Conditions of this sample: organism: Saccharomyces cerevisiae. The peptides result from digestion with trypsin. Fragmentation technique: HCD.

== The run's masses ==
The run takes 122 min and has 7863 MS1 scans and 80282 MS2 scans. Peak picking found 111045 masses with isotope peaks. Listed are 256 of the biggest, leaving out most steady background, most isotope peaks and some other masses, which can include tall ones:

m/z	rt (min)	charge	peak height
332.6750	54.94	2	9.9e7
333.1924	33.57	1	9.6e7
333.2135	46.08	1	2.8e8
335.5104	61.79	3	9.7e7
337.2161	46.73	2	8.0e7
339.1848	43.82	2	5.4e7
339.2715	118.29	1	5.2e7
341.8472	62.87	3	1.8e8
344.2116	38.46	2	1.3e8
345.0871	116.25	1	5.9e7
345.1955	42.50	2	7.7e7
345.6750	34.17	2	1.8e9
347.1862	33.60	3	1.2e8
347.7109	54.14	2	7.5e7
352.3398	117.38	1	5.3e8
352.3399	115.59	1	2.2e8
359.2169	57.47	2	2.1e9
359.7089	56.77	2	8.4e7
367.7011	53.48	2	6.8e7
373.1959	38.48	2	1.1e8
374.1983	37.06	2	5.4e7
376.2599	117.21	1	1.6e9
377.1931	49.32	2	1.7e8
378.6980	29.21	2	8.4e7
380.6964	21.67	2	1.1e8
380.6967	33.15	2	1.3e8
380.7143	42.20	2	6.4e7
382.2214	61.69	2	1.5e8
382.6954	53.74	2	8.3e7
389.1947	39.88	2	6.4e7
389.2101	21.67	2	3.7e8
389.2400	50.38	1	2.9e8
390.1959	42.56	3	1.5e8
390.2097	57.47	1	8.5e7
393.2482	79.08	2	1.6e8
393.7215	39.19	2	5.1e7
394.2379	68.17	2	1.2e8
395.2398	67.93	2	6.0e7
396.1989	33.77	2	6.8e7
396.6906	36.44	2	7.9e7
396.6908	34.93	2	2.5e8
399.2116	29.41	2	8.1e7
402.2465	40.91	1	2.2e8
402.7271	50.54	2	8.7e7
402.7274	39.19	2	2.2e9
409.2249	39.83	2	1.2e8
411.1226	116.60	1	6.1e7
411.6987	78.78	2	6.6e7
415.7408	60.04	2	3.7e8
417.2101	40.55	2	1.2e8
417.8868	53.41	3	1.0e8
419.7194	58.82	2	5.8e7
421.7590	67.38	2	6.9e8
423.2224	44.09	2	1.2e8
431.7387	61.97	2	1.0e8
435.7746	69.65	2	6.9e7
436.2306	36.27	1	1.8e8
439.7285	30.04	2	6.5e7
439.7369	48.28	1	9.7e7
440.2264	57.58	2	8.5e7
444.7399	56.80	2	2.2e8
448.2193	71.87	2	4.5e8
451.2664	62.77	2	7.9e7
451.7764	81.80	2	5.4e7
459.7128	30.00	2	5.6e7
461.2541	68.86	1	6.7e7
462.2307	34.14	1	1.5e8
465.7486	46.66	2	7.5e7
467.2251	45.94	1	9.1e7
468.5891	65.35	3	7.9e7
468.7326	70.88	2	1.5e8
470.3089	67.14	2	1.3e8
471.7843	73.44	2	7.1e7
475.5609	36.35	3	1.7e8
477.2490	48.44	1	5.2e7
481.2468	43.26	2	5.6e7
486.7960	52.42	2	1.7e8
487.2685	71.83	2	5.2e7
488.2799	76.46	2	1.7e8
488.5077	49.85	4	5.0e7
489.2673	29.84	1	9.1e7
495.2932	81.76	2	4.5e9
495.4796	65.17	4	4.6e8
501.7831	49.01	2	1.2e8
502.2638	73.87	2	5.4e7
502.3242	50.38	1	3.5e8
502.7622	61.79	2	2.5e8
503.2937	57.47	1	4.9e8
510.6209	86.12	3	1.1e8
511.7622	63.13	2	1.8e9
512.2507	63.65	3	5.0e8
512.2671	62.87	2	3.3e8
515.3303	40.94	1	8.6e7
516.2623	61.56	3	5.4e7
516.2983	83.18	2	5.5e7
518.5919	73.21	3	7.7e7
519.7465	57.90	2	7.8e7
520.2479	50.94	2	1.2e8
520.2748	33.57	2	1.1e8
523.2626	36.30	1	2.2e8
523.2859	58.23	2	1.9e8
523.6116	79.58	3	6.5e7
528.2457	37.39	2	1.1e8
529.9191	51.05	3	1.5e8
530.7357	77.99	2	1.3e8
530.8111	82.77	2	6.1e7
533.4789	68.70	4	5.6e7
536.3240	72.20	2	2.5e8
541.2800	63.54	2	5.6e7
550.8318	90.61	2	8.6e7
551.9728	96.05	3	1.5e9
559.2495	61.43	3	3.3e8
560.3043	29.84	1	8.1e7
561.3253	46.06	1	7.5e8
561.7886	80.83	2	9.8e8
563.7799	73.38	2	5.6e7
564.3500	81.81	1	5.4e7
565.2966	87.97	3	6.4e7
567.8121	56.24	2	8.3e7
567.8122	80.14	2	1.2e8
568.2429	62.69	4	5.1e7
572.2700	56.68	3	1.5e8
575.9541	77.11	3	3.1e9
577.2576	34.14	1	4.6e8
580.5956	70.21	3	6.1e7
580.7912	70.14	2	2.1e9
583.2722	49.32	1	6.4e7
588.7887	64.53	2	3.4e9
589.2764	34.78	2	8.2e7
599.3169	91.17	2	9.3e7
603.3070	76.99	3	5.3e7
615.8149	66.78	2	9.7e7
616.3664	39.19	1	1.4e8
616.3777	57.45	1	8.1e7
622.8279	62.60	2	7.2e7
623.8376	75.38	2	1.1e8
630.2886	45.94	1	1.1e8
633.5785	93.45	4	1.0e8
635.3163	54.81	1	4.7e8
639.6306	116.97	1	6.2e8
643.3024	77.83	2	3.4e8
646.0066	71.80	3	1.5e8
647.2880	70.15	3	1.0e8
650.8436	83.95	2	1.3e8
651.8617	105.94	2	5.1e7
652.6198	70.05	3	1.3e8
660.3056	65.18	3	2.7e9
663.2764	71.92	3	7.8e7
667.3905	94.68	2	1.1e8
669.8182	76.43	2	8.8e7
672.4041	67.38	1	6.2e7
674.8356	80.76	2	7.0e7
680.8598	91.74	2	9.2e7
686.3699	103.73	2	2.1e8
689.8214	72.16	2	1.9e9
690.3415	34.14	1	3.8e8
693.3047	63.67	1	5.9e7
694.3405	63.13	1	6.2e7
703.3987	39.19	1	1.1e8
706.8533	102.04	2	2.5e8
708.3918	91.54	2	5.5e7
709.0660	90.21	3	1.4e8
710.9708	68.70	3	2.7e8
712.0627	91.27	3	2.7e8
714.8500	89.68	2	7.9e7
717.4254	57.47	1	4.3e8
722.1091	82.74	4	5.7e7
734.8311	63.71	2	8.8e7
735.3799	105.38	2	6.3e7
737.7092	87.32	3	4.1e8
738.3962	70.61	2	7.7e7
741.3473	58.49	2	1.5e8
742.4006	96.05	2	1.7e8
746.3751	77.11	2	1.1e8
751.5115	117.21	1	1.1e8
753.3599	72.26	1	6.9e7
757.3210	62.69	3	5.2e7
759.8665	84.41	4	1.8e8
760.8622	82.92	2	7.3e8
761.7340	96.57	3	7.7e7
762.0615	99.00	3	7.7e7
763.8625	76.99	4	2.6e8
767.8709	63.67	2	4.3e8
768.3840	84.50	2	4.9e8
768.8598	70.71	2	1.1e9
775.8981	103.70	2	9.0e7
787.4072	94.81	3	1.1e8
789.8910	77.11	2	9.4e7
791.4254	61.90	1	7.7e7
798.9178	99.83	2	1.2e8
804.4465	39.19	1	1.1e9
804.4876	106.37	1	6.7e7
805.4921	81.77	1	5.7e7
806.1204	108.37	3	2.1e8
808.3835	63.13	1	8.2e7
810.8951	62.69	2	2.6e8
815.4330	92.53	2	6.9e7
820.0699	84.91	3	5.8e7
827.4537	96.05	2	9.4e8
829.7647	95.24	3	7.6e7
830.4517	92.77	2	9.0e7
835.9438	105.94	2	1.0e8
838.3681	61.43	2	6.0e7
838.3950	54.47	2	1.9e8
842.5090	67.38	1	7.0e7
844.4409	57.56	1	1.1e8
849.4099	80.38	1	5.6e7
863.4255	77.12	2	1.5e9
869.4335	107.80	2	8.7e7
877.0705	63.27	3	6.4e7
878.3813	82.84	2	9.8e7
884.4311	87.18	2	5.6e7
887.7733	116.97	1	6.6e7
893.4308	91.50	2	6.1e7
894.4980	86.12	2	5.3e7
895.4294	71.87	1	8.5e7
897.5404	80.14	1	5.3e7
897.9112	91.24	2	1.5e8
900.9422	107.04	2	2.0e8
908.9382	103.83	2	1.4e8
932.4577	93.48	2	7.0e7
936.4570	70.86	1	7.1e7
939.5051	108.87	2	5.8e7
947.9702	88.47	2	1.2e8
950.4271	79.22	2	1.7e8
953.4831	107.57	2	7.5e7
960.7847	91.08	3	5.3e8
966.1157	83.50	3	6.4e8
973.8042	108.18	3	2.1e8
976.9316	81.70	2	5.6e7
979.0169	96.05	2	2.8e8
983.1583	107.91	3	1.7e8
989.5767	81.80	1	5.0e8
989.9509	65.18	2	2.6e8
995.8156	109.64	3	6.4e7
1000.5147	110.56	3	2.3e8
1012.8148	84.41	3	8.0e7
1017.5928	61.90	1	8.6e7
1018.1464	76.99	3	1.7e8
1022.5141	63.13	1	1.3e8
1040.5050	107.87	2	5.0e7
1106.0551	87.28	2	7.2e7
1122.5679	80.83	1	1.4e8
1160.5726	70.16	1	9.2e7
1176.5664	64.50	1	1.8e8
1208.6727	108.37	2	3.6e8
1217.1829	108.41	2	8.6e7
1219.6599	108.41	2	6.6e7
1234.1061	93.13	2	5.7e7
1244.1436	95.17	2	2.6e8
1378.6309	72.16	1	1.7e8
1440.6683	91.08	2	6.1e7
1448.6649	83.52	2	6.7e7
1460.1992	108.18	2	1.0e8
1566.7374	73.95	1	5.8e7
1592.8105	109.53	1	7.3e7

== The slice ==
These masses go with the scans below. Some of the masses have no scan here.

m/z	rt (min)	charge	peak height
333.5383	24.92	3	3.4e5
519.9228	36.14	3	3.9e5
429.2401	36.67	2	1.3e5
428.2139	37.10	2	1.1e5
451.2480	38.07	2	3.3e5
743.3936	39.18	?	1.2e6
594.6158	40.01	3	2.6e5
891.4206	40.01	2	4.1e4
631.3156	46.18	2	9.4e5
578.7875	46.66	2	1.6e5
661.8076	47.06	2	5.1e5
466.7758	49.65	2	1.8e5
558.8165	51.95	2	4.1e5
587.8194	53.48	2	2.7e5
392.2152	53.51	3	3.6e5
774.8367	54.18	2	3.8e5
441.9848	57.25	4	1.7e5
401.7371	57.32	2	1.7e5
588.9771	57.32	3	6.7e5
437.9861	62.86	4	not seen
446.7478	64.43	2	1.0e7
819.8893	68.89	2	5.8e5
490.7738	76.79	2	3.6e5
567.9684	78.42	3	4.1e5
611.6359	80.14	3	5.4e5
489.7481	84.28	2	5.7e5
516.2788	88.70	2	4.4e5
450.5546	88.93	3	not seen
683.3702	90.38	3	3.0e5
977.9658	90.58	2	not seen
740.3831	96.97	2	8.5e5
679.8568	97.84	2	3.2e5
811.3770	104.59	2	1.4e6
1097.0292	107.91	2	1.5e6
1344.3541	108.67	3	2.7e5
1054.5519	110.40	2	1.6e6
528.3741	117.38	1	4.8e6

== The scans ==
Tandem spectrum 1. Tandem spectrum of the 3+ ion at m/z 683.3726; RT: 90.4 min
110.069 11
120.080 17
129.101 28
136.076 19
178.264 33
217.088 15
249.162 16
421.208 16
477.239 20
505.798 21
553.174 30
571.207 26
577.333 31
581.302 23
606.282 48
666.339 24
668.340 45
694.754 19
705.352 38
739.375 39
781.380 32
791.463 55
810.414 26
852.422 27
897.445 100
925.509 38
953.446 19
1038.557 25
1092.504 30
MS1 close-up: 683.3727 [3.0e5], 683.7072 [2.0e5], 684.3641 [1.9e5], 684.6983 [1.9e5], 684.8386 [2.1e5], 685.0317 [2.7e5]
Matched peaks: 581.30 -> y5; 668.34 -> y6 +S; 739.38 -> y7 +A; 810.41 -> y8 +A; 897.45 -> y9 +S; 925.51 -> b8; 120.08 -> imm(F)
Possible identities:
1. IKIEETPNLISAASTTGFR: 0.90

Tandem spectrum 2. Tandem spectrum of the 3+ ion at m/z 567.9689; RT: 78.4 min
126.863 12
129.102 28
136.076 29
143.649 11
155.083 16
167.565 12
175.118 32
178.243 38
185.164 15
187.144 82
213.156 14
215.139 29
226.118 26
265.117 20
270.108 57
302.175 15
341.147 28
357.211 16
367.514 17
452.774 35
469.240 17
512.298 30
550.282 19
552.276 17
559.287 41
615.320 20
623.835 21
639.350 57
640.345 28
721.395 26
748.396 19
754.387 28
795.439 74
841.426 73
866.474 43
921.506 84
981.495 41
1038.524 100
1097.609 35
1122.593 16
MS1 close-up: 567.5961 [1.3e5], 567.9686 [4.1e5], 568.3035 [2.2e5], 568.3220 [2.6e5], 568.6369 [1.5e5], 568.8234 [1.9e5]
Matched peaks: 175.12 -> y1 +R; 512.30 -> y4 +SHL; 640.35 -> y5 +Q; 754.39 -> y6 +N; 841.43 -> y7 +S; 559.29 -> y9 2+ +YI; 357.21 -> b3 +DKL; 748.40 -> b6 +VEY; 469.24 -> y8-NH3 2+; 550.28 -> y9-H2O 2+; 226.12 -> b2-H2O; 136.08 -> imm(Y)
Possible identities:
1. DKLVEYISNQSHLR: 0.99

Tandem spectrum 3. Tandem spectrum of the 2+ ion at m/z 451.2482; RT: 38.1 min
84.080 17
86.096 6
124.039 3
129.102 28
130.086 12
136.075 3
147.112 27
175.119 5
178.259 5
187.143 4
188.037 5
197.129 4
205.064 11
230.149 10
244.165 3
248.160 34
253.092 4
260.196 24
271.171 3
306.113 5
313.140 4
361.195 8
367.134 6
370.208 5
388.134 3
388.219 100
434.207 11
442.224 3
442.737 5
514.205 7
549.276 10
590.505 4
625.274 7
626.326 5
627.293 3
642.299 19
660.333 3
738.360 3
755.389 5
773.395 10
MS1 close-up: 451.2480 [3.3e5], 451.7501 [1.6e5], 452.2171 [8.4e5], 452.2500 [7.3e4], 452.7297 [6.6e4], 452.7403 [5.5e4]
Matched peaks: 147.11 -> y1 +K; 260.20 -> y2 +I; 626.33 -> y5 +NHD; 773.40 -> y6 +F; 642.30 -> b5; 755.39 -> b6 +I; 129.10 -> y1-H2O; 130.09 -> y1-NH3; 625.27 -> b5-NH3; 313.14 -> b5-NH3 2+; 738.36 -> b6-NH3; 442.74 -> precursor-NH3 2+; 367.13 -> int NHD; 514.21 -> int FNHD; 84.08 -> imm(K-NH3); 86.10 -> imm(L/I)
Possible identities:
1. KFNHDIK: 0.95

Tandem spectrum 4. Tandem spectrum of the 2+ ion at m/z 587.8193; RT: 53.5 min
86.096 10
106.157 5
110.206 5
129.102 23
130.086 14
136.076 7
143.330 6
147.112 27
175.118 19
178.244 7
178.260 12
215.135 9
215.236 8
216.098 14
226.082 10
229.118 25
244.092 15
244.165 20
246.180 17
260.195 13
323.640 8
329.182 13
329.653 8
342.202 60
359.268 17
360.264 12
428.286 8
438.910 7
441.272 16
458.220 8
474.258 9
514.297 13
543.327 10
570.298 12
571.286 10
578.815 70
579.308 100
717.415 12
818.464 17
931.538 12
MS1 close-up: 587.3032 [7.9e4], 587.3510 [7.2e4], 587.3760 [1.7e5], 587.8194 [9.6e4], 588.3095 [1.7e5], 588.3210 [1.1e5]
Matched peaks: 147.11 -> y1 +K; 260.20 -> y2 +I; 717.42 -> y6; 818.46 -> y7 +T; 931.54 -> y8 +L; 244.09 -> b2 +QD; 458.22 -> b4 +LT; 129.10 -> y1-H2O; 130.09 -> y1-NH3; 226.08 -> b2-H2O; 216.10 -> a2; 329.18 -> a3; 578.82 -> precursor-H2O 2+; 579.31 -> precursor-NH3 2+; 229.12 -> int DL; 86.10 -> imm(L/I)
Possible identities:
1. QDLTKEEAIK: 0.99

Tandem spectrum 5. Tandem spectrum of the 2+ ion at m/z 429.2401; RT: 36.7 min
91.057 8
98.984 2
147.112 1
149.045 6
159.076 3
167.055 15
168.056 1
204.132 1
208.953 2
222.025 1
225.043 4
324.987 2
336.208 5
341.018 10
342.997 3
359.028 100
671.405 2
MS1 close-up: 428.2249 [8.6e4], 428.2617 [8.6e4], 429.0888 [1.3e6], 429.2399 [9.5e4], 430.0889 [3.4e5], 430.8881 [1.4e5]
Matched peaks: 147.11 -> y1 +K; 671.41 -> y6; 336.21 -> y6 2+; 159.08 -> a2
Possible identities:
1. DAPIKADK: 0.90

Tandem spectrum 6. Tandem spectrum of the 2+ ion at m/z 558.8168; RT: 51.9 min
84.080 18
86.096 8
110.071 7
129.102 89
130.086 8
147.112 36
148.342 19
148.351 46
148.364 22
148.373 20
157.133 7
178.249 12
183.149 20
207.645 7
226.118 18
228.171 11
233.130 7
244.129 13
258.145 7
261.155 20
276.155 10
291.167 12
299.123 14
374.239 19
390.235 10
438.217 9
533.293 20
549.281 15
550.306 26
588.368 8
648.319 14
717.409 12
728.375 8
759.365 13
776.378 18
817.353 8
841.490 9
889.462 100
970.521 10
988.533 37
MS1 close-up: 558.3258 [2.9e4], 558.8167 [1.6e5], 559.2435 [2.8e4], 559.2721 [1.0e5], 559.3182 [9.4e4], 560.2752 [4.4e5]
Matched peaks: 147.11 -> y1 +K; 276.16 -> y2 +E; 533.29 -> y5 +SGL; 648.32 -> y6 +D; 776.38 -> y7 +Q; 889.46 -> y8 +L; 988.53 -> y9 +V; 228.17 -> b2 +KV; 970.52 -> b9; 129.10 -> y1-H2O; 130.09 -> y1-NH3; 258.15 -> y2-H2O; 550.31 -> precursor-NH3 2+; 84.08 -> imm(K-NH3); 86.10 -> imm(L/I)
Possible identities:
1. KVLQDSGLEK: 0.99

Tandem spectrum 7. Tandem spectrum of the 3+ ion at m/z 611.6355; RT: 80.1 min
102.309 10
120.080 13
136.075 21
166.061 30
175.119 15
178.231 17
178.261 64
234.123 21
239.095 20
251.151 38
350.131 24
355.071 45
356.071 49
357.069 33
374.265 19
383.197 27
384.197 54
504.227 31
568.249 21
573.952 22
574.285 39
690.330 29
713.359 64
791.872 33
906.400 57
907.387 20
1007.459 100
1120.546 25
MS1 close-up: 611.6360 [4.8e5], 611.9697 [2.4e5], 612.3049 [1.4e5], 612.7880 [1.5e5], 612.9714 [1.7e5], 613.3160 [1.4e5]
Matched peaks: 175.12 -> y1 +R; 690.33 -> y5; 906.40 -> y7 +SE; 1007.46 -> y8 +T; 504.23 -> y8 2+; 1120.55 -> y9 +I; 791.87 -> y13 2+; 251.15 -> b2 +IH; 713.36 -> b6; 350.13 -> int FDS; 120.08 -> imm(F); 136.08 -> imm(Y)
Possible identities:
1. IHFDSLITSESQHYR: 0.90

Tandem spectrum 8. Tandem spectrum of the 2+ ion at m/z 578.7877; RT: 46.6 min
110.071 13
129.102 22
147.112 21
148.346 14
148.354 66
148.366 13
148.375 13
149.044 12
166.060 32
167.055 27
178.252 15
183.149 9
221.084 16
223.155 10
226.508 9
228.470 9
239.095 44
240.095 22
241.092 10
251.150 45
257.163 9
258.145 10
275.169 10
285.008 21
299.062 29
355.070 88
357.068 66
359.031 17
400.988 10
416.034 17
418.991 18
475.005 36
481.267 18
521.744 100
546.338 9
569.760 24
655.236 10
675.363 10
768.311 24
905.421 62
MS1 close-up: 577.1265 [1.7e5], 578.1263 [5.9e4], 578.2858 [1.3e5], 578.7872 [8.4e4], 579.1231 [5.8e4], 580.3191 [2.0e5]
Matched peaks: 147.11 -> y1 +K; 275.17 -> y2 +Q; 675.36 -> y6; 905.42 -> y8 +DD; 521.74 -> y9 2+ +H; 251.15 -> b2 +IH; 768.31 -> b7; 129.10 -> y1-H2O; 258.15 -> y2-NH3; 223.16 -> a2; 110.07 -> imm(H)
Possible identities:
1. IHDDESALQK picked at isotope +1: 0.99

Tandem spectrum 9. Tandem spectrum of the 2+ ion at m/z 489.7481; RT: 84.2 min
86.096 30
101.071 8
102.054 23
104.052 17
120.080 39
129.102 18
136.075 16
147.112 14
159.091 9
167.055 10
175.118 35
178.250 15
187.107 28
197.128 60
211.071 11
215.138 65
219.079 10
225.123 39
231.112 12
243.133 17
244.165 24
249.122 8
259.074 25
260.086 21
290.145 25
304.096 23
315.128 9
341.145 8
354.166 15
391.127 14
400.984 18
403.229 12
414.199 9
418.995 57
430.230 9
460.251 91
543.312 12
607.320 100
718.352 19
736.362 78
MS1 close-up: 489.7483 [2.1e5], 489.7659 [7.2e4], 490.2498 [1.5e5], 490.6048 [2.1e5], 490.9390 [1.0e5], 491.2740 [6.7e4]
Matched peaks: 175.12 -> y1 +R; 290.15 -> y2 +D; 403.23 -> y3 +L; 460.25 -> y4 +G; 607.32 -> y5 +F; 736.36 -> y6 +E; 243.13 -> b2 +EL; 718.35 -> y6-H2O; 225.12 -> b2-H2O; 354.17 -> b3-H2O; 102.05 -> a1; 215.14 -> a2; 86.10 -> imm(L/I); 120.08 -> imm(F)
Possible identities:
1. ELEFGLDR: 0.99

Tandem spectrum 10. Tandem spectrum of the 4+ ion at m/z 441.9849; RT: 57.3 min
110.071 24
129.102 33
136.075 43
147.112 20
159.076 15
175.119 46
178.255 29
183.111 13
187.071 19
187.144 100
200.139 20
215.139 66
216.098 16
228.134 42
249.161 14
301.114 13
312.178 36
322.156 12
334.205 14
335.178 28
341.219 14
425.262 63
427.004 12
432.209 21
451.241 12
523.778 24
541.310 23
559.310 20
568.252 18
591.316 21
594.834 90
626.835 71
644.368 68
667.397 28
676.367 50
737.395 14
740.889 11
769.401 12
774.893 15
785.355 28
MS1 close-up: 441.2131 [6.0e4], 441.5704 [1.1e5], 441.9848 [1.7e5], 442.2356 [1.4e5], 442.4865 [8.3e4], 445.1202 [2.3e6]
Matched peaks: 175.12 -> y1 +R; 322.16 -> y2 +M(+15.99); 591.32 -> y9 2+; 626.84 -> y10 2+ +A; 676.37 -> y11 2+ +V; 451.24 -> y11 3+; 740.89 -> y12 2+ +E; 769.40 -> y13 2+ +G; 228.13 -> b2 +LN; 594.83 -> y10-CH4SO 2+; 644.37 -> y11-CH4SO 2+; 737.40 -> y13-CH4SO 2+; 200.14 -> a2; 301.11 -> int NGE; 110.07 -> imm(H)
Possible identities:
1. LNGEVAERPQHLVM(+15.99)R: 0.99

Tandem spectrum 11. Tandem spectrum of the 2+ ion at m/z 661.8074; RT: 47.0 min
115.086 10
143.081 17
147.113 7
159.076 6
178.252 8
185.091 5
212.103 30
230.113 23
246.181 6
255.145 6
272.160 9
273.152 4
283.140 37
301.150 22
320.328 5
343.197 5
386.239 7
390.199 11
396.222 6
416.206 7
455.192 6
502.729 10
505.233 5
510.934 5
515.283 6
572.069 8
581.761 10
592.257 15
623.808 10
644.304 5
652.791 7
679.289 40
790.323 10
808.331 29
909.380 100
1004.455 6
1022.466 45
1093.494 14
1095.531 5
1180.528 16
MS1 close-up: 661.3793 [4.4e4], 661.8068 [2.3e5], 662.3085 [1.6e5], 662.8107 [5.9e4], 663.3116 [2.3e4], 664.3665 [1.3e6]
Matched peaks: 147.11 -> y1 +K; 390.20 -> y3 +NE; 592.26 -> y5 +SD; 679.29 -> y6 +S; 808.33 -> y7 +E; 909.38 -> y8 +T; 455.19 -> y8 2+; 1022.47 -> y9 +L; 1093.49 -> y10 +A; 1180.53 -> y11 +S; 143.08 -> b2 +AA; 230.11 -> b3 +S; 301.15 -> b4 +A; 515.28 -> b6 +LT; 790.32 -> y7-H2O; 1004.46 -> y9-H2O; 502.73 -> y9-H2O 2+; 581.76 -> y11-H2O 2+; 212.10 -> b3-H2O; 283.14 -> b4-H2O; 396.22 -> b5-H2O; 115.09 -> a2; 159.08 -> int AS; 272.16 -> int SAL; 343.20 -> int ASAL
Possible identities:
1. AASALTESSDNEK: 0.99

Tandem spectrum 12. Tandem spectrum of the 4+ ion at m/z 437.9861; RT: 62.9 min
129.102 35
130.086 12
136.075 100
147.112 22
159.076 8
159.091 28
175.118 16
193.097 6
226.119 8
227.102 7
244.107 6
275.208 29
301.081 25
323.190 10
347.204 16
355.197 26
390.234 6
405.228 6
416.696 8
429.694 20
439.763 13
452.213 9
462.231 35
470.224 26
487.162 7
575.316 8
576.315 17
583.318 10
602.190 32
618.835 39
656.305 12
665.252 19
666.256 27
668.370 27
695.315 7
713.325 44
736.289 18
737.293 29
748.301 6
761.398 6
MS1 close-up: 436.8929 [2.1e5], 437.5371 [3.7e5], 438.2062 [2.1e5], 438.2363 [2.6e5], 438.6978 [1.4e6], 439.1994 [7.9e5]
Against scan 10, this peptide measures about 16.00 Da lighter. Recurring here: scan 10's y1. Shifted by that mass, divided by the ion's charge: that scan's y9 2+ to 583.32, y10 2+ to 618.84, y11 2+ to 668.37, y13 2+ to 761.40.
Matched peaks: 175.12 -> y1 +R; 405.23 -> y3 +VM; 583.32 -> y9 2+; 618.84 -> y10 2+ +A; 668.37 -> y11 2+ +V; 761.40 -> y13 2+ +GE
Possible identities:
1. LNGEVAERPQHLVMR: 0.90

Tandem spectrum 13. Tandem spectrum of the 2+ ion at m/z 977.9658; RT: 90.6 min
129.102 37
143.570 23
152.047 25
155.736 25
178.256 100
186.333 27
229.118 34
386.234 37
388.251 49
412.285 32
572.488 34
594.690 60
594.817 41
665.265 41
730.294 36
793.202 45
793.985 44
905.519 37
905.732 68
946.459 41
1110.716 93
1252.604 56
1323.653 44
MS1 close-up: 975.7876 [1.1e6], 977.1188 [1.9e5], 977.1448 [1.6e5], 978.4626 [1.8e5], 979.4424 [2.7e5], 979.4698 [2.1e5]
Matched peaks: 388.25 -> y3 +QLK; 1252.60 -> y10; 1323.65 -> y11 +A; 229.12 -> b2 +LD; 129.10 -> y1-H2O
Possible identities:
1. LDSNTTATKEEFDDQLK: 0.90

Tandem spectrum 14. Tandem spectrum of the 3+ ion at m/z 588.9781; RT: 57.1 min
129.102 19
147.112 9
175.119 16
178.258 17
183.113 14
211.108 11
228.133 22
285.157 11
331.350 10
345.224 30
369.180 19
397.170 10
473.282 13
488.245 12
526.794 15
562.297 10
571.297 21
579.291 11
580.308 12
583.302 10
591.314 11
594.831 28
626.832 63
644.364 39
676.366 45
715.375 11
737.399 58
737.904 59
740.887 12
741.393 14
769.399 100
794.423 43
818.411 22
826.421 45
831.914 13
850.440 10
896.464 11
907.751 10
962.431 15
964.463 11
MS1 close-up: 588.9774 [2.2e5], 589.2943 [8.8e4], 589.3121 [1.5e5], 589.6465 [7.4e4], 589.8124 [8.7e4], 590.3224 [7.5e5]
The same neutral mass as scan 10, in a different charge state and at about the same time. The peaks in common include scan 10's b2, y1, y9 2+, y10 2+, y11 2+, y12 2+ and y13 2+.
Matched peaks: 175.12 -> y1 +R; 526.79 -> y8 2+; 591.31 -> y9 2+ +E; 626.83 -> y10 2+ +A; 676.37 -> y11 2+ +V; 740.89 -> y12 2+ +E; 769.40 -> y13 2+ +G; 826.42 -> y14 2+ +N; 228.13 -> b2 +LN; 285.16 -> b3 +G; 594.83 -> y10-CH4SO 2+; 644.36 -> y11-CH4SO 2+; 737.40 -> y13-CH4SO 2+; 794.42 -> y14-CH4SO 2+; 211.11 -> b2-NH3; 397.17 -> b4-NH3; 583.30 -> precursor-NH3 3+; 737.90 -> y13-CH4SO 2+ isotope; 741.39 -> y12 2+ isotope
Possible identities:
1. LNGEVAERPQHLVM(+15.99)R: 0.99

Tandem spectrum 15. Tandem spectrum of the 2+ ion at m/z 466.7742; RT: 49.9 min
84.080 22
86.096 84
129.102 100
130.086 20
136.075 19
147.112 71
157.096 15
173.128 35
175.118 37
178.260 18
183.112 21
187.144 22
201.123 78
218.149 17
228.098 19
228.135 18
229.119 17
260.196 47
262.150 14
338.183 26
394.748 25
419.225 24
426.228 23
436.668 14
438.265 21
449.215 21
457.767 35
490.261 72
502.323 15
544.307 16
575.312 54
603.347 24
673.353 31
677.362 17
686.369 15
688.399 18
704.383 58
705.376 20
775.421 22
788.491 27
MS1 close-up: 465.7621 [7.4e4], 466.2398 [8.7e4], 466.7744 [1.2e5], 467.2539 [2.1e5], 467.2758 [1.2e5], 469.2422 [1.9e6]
Matched peaks: nothing assigned
Possible identities: unassigned

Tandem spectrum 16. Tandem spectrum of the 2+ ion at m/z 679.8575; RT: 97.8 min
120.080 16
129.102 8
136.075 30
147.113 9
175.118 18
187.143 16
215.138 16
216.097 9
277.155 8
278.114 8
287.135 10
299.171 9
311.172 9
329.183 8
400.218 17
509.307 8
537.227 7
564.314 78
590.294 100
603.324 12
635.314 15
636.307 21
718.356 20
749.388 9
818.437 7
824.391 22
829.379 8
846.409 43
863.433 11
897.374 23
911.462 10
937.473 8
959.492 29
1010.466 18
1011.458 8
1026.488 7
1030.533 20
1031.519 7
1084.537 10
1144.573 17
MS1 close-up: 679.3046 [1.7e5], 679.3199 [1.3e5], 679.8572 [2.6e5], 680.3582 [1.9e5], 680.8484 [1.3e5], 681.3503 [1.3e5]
Matched peaks: 175.12 -> y1 +R; 603.32 -> y4 +WIE; 718.36 -> y5 +D; 846.41 -> y6 +Q; 959.49 -> y7 +I; 1030.53 -> y8 +A; 1144.57 -> y9 +N; 215.14 -> b2 +LT; 329.18 -> b3 +N; 400.22 -> b4 +A; 287.14 -> y2-NH3; 829.38 -> y6-NH3; 311.17 -> b3-H2O; 187.14 -> a2; 299.17 -> int NAI
Possible identities:
1. LTNAIQDWIER: 0.99

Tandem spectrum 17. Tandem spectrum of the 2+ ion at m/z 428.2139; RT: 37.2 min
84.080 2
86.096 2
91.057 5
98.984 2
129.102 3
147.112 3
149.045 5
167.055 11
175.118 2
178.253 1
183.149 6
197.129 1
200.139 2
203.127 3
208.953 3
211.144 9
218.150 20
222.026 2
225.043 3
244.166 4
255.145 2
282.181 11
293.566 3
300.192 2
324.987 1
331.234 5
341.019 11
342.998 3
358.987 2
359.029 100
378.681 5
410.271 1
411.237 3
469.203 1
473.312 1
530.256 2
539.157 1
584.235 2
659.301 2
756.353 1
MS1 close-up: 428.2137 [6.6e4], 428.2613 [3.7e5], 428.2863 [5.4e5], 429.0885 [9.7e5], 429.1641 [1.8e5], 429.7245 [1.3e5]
Matched peaks: 147.11 -> y1 +K; 244.17 -> y2 +P; 530.26 -> y6; 659.30 -> y7 +E; 756.35 -> y8 +P; 378.68 -> y8 2+; 197.13 -> b2 +VP; 129.10 -> y1-H2O; 84.08 -> imm(K-NH3)
Possible identities:
1. VPEGGDGPK: 0.90

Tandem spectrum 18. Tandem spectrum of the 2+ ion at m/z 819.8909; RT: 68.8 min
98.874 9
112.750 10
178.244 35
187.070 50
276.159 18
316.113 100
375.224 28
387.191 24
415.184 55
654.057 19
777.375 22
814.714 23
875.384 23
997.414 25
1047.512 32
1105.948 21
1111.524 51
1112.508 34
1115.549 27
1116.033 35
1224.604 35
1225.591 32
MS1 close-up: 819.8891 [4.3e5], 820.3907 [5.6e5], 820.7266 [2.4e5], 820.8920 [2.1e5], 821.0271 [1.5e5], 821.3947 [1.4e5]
Matched peaks: 276.16 -> y2 +EK; 375.22 -> y3 +V; 1111.52 -> y9; 1224.60 -> y10 +L; 187.07 -> b2 +DA; 316.11 -> b3 +E; 415.18 -> b4 +V; 1047.51 -> y9-CH4SO; 387.19 -> a4
Possible identities:
1. DAEVLNC[+71.0371]M[+15.9949]TTVVEK: 0.90

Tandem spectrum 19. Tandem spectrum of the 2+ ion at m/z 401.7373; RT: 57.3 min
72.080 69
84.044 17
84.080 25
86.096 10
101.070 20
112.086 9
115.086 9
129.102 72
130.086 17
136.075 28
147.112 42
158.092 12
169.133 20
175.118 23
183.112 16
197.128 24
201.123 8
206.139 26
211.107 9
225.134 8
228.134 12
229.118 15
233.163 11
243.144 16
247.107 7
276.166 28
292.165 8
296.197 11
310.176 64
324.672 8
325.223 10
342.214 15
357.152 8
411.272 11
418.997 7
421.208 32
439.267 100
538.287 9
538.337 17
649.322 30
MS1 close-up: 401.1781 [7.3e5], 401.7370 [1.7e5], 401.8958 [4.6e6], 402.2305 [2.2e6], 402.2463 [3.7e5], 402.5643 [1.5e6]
Matched peaks: 147.11 -> y1 +K; 130.09 -> y1-NH3; 201.12 -> y2-NH3; 129.10 -> a2; 72.08 -> imm(V); 84.04 -> imm(E-H2O); 84.08 -> imm(K-NH3); 86.10 -> imm(L/I)
Possible identities:
1. GVEIVSAK: 0.30
2. something else: 0.70

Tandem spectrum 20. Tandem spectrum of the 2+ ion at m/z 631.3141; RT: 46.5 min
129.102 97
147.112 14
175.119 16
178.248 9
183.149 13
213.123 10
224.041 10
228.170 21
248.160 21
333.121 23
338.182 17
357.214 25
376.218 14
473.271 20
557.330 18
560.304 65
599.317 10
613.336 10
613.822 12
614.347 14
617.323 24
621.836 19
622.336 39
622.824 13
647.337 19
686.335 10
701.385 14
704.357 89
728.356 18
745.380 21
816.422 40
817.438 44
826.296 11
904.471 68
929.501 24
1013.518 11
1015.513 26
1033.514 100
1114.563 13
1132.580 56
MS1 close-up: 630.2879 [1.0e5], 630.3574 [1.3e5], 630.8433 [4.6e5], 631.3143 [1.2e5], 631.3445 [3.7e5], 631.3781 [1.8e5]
Matched peaks: 147.11 -> y1 +K; 376.22 -> y4 +AAS; 473.27 -> y5 +P; 560.30 -> y6 +S; 617.32 -> y7 +G; 745.38 -> y8 +Q; 816.42 -> y9 +A; 929.50 -> y10 +L; 333.12 -> b3 +ANM(+15.99); 129.10 -> y1-H2O; 599.32 -> y7-H2O; 728.36 -> y8-NH3
Possible identities:
1. ANM(+15.99)LAQGSPAASK: 0.99

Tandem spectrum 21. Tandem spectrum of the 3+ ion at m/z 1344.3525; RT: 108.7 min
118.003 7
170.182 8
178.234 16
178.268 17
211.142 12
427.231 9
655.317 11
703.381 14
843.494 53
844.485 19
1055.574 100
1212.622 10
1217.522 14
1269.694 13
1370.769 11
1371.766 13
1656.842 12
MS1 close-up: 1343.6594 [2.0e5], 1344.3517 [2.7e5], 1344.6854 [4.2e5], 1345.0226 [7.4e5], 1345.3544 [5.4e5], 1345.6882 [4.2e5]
Matched peaks: 843.49 -> y8; 1055.57 -> y10 +PD; 1269.69 -> y12 +TI; 1370.77 -> y13 +T; 703.38 -> b7; 211.14 -> int PI; 1371.77 -> y13 isotope
Possible identities:
1. IFSAANVPIEWESC[+71.0371]DVSPIFVN[+0.9840]GLTTIPDPAVQSITK: 0.50
2. IFSAANVPIEWESC[+71.0371]DVSPIFVNGLTTIPDPAVQSITK picked at isotope +1: 0.05
3. something else: 0.45
A deamidated peptide is hard to tell from a heavier isotope of the unmodified one.

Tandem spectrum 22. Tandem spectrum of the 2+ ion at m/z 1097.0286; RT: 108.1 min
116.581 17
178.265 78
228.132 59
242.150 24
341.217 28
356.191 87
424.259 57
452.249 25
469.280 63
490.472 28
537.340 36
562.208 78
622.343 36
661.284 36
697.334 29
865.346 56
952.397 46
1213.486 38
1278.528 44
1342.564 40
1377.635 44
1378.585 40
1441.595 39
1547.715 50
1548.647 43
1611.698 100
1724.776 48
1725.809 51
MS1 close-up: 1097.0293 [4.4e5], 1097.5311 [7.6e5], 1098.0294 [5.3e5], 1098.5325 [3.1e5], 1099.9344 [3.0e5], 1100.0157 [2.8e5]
Matched peaks: 1213.49 -> y10; 1441.60 -> y12 +VE; 1611.70 -> y14 +GL; 1724.78 -> y15 +L; 242.15 -> b3 +AGI; 356.19 -> b4 +N; 469.28 -> b5 +I; 452.25 -> b5-NH3; 341.22 -> int INI
Possible identities:
1. AGINILGLVENMSGFVC[+71.0371]PNC[+71.0371]: 0.65
2. something else: 0.35

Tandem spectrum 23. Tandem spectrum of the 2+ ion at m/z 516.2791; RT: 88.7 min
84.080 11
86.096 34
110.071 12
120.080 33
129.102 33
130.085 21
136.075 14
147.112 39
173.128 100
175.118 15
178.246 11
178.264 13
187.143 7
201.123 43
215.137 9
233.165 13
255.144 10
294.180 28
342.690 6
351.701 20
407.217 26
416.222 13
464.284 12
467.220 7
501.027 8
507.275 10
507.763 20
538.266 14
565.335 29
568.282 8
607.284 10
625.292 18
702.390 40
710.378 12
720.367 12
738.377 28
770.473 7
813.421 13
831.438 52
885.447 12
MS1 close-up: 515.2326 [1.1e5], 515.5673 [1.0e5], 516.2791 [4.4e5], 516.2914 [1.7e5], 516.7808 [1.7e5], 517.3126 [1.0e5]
Matched peaks: 147.11 -> y1 +K; 294.18 -> y2 +F; 464.28 -> y4 +GI; 565.34 -> y5 +T; 702.39 -> y6 +H; 351.70 -> y6 2+; 831.44 -> y7 +E; 416.22 -> y7 2+; 201.12 -> b2 +SL; 467.22 -> b4 +EH; 625.29 -> b6 +TG; 738.38 -> b7 +I; 885.45 -> b8 +F; 129.10 -> y1-H2O; 130.09 -> y1-NH3; 342.69 -> y6-H2O 2+; 813.42 -> y7-H2O; 407.22 -> y7-H2O 2+; 607.28 -> b6-H2O; 720.37 -> b7-H2O; 173.13 -> a2; 710.38 -> a7; 507.28 -> precursor-H2O 2+; 507.76 -> precursor-NH3 2+; 84.08 -> imm(K-NH3); 86.10 -> imm(L/I); 110.07 -> imm(H); 120.08 -> imm(F)
Possible identities:
1. SLEHTGIFK: 0.99

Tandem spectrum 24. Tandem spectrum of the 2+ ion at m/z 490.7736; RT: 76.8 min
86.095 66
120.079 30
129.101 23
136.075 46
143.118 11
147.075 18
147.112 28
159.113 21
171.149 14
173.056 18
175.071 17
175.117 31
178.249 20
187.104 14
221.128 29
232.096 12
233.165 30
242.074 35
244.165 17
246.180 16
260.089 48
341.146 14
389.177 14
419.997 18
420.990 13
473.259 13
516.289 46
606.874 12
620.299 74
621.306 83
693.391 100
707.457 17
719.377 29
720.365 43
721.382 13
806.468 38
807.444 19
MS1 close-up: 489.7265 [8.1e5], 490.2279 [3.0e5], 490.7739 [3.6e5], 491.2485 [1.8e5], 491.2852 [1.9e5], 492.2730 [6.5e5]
Matched peaks: 147.11 -> y1 +K; 693.39 -> y6; 806.47 -> y7 +L; 175.07 -> b2 +SS; 620.30 -> b6; 129.10 -> y1-H2O; 147.08 -> a2; 86.10 -> imm(L/I); 120.08 -> imm(F)
Possible identities:
1. SSLGFQTLK: 0.95

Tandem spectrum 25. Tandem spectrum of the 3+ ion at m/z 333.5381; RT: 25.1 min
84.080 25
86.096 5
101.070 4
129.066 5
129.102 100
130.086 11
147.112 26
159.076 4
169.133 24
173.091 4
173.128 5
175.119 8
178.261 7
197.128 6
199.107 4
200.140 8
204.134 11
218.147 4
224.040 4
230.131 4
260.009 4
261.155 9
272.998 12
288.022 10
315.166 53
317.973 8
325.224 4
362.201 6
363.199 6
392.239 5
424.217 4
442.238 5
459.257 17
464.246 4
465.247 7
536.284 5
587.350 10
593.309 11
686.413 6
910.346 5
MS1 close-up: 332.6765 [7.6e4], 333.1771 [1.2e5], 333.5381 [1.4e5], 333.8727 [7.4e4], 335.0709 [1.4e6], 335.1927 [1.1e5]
Matched peaks: 147.11 -> y1 +K; 261.16 -> y2 +N; 362.20 -> y3 +T; 459.26 -> y4 +P; 230.13 -> y4 2+; 587.35 -> y5 +K; 686.41 -> y6 +V; 392.24 -> y7 2+ +P; 129.10 -> y1-H2O; 130.09 -> y1-NH3; 173.09 -> y3-NH3 2+; 199.11 -> b2-NH3; 325.22 -> int KPV; 84.08 -> imm(K-NH3)
Possible identities:
1. SKPVKPTNK: 0.99

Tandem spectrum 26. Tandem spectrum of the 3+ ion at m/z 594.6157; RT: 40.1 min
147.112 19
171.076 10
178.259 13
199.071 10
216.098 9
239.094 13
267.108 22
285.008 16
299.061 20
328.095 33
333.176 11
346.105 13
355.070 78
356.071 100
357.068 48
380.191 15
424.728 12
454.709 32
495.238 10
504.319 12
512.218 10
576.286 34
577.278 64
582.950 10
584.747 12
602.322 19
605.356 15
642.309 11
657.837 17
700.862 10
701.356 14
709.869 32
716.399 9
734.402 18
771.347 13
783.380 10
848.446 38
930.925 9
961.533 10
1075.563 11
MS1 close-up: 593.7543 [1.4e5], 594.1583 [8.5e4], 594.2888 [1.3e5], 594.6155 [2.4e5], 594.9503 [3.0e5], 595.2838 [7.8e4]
Matched peaks: 147.11 -> y1 +K; 504.32 -> y4 +TQK; 605.36 -> y5 +T; 734.40 -> y6 +E; 848.45 -> y7 +N; 424.73 -> y7 2+; 961.53 -> y8 +L; 1075.56 -> y9 +N; 602.32 -> y10 2+ +Q; 709.87 -> y12 2+ +SQ; 783.38 -> y13 2+ +M(+15.99); 716.40 -> y6-H2O; 657.84 -> y11-NH3 2+; 700.86 -> y12-H2O 2+; 701.36 -> y12-NH3 2+; 199.07 -> b2-H2O; 346.11 -> b3-H2O
Possible identities:
1. ESM(+15.99)SQQNLNETTQKK: 0.99

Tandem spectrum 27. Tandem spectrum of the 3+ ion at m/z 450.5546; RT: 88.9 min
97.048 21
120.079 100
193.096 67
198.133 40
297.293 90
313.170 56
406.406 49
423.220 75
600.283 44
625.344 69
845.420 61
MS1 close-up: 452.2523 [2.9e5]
Matched peaks: 625.34 -> y5; 313.17 -> y5 2+; 845.42 -> y7 +GY; 423.22 -> y7 2+; 120.08 -> imm(F)
Possible identities:
1. EDFIGYALHER: 0.35
2. something else: 0.65

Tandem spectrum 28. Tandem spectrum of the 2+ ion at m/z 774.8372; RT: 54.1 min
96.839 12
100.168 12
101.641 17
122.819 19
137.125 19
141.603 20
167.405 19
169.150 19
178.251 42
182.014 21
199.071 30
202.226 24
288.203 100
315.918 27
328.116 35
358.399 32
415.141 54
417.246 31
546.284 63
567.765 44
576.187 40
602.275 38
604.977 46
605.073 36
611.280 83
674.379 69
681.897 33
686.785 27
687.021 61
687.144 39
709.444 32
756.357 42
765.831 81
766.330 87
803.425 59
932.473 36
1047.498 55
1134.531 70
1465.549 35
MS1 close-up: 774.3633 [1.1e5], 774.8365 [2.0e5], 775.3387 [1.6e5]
Matched peaks: 288.20 -> y2 +LR; 417.25 -> y3 +E; 546.28 -> y4 +E; 674.38 -> y5 +K; 803.43 -> y6 +E; 932.47 -> y7 +E; 1047.50 -> y8 +D; 1134.53 -> y9 +S; 567.77 -> y9 2+; 611.28 -> y10 2+ +S; 199.07 -> b2 +(-17.03)-QS; 328.12 -> b3 +E; 415.14 -> b4 +S; 602.28 -> y10-H2O 2+; 765.83 -> precursor-H2O 2+; 766.33 -> precursor-NH3 2+
Possible identities:
1. (-17.03)-QSESSDEEKEELR: 0.99

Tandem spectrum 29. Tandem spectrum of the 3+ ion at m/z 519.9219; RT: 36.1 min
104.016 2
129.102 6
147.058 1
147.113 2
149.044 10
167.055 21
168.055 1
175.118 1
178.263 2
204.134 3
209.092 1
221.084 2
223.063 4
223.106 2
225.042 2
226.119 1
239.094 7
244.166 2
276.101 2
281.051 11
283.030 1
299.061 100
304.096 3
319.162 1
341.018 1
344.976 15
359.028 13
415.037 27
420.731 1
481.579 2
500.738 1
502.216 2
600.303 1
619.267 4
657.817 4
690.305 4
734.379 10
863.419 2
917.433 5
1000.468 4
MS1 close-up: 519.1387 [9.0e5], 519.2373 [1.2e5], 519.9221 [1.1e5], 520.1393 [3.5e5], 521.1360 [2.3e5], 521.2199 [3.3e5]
Matched peaks: 147.11 -> y1 +K; 204.13 -> y2 +G; 319.16 -> y3 +D; 619.27 -> y6 +GNE; 690.31 -> y7 +A; 1000.47 -> y10 +PNV; 500.74 -> y10 2+; 600.30 -> y12 2+ +AK; 657.82 -> y13 2+ +D; 481.58 -> y14 3+ +K; 129.10 -> y1-H2O; 226.12 -> b2-H2O
Possible identities:
1. DKDAKPNVAGNEDGK: 0.90

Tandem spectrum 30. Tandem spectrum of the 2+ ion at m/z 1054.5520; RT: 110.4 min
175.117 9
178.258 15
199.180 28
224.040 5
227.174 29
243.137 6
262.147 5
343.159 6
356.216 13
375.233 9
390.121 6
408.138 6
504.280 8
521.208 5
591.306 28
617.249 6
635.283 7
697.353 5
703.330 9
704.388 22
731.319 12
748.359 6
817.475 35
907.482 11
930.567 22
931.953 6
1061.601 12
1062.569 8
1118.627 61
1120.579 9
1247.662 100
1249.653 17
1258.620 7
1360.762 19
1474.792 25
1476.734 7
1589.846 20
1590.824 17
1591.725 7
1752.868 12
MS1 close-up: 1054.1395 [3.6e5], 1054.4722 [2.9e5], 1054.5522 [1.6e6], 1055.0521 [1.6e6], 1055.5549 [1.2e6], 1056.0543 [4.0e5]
Matched peaks: 175.12 -> y1 +R; 262.15 -> y2 +S; 375.23 -> y3 +L; 504.28 -> y4 +E; 591.31 -> y5 +S; 704.39 -> y6 +L; 817.48 -> y7 +L; 930.57 -> y8 +I; 1061.60 -> y9 +M; 1118.63 -> y10 +G; 1247.66 -> y11 +E; 1360.76 -> y12 +I; 1474.79 -> y13 +N; 1589.85 -> y14 +D; 1752.87 -> y15 +Y; 227.17 -> b2 +LL; 356.22 -> b3 +E; 748.36 -> b6 +YDN; 731.32 -> b6-NH3; 199.18 -> a2; 343.16 -> int DNI; 408.14 -> int EYD
Possible identities:
1. LLEYDNIEGMILLSELSR: 0.99

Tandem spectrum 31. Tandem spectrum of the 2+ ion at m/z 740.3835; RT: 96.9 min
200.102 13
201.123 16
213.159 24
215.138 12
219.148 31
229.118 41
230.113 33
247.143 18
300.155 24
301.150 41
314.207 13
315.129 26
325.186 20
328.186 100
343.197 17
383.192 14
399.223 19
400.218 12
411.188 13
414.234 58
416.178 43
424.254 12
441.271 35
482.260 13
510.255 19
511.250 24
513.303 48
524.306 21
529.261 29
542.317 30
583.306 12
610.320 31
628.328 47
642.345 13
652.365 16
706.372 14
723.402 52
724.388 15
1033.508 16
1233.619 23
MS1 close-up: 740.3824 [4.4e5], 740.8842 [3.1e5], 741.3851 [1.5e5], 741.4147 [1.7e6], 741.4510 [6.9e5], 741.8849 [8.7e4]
Matched peaks: 1033.51 -> y9; 1233.62 -> y11 +SI; 247.14 -> b2 +FV; 219.15 -> a2
Possible identities:
1. FVSIEEIEAIDSK: 0.30
2. something else: 0.70

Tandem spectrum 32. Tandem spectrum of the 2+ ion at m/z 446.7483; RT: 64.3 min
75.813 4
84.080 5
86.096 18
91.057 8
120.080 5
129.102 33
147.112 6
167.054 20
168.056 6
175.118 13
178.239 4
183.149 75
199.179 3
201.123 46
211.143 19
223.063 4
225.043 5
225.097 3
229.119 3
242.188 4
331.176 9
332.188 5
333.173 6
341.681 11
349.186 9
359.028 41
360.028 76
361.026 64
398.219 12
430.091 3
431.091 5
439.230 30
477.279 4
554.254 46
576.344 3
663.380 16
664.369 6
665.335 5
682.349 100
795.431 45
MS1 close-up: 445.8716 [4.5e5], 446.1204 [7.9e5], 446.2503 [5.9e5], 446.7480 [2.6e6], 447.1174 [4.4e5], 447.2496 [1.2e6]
Matched peaks: 175.12 -> y1 +R; 439.23 -> y3 +YT; 554.25 -> y4 +D; 682.35 -> y5 +K; 341.68 -> y5 2+; 795.43 -> y6 +L; 398.22 -> y6 2+; 211.14 -> b2 +PL; 183.15 -> a2; 84.08 -> imm(K-NH3); 86.10 -> imm(L/I)
Possible identities:
1. PLKDYTR: 0.98

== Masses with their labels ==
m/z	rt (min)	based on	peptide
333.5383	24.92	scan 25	SKPVKPTNK
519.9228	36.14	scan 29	DKDAKPNVAGNEDGK
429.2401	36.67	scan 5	DAPIKADK
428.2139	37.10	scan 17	VPEGGDGPK
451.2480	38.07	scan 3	KFNHDIK
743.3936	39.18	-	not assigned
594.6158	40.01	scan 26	ESM(+15.99)SQQNLNETTQKK
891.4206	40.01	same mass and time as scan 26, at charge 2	ESM(+15.99)SQQNLNETTQKK
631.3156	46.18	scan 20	ANM(+15.99)LAQGSPAASK
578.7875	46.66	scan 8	IHDDESALQK picked at isotope +1
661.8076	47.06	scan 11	AASALTESSDNEK
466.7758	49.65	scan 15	not assigned
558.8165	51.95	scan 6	KVLQDSGLEK
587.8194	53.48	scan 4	QDLTKEEAIK
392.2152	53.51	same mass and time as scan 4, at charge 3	QDLTKEEAIK
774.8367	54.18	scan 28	(-17.03)-QSESSDEEKEELR
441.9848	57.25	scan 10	LNGEVAERPQHLVM(+15.99)R
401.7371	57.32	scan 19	GVEIVSAK (only a guess)
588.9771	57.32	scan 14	LNGEVAERPQHLVM(+15.99)R
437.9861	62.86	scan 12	LNGEVAERPQHLVMR
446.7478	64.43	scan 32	PLKDYTR
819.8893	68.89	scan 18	DAEVLNC[+71.0371]M[+15.9949]TTVVEK
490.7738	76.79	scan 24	SSLGFQTLK
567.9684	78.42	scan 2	DKLVEYISNQSHLR
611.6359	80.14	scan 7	IHFDSLITSESQHYR
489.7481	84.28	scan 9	ELEFGLDR
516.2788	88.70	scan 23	SLEHTGIFK
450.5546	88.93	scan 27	EDFIGYALHER (only a guess)
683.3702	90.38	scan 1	IKIEETPNLISAASTTGFR
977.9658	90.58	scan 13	LDSNTTATKEEFDDQLK
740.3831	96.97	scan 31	FVSIEEIEAIDSK (only a guess)
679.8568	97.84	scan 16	LTNAIQDWIER
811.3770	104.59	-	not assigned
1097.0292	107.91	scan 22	AGINILGLVENMSGFVC[+71.0371]PNC[+71.0371] (uncertain)
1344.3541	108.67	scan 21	IFSAANVPIEWESC[+71.0371]DVSPIFVN[+0.9840]GLTTIPDPAVQSITK (uncertain)
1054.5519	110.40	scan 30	LLEYDNIEGMILLSELSR
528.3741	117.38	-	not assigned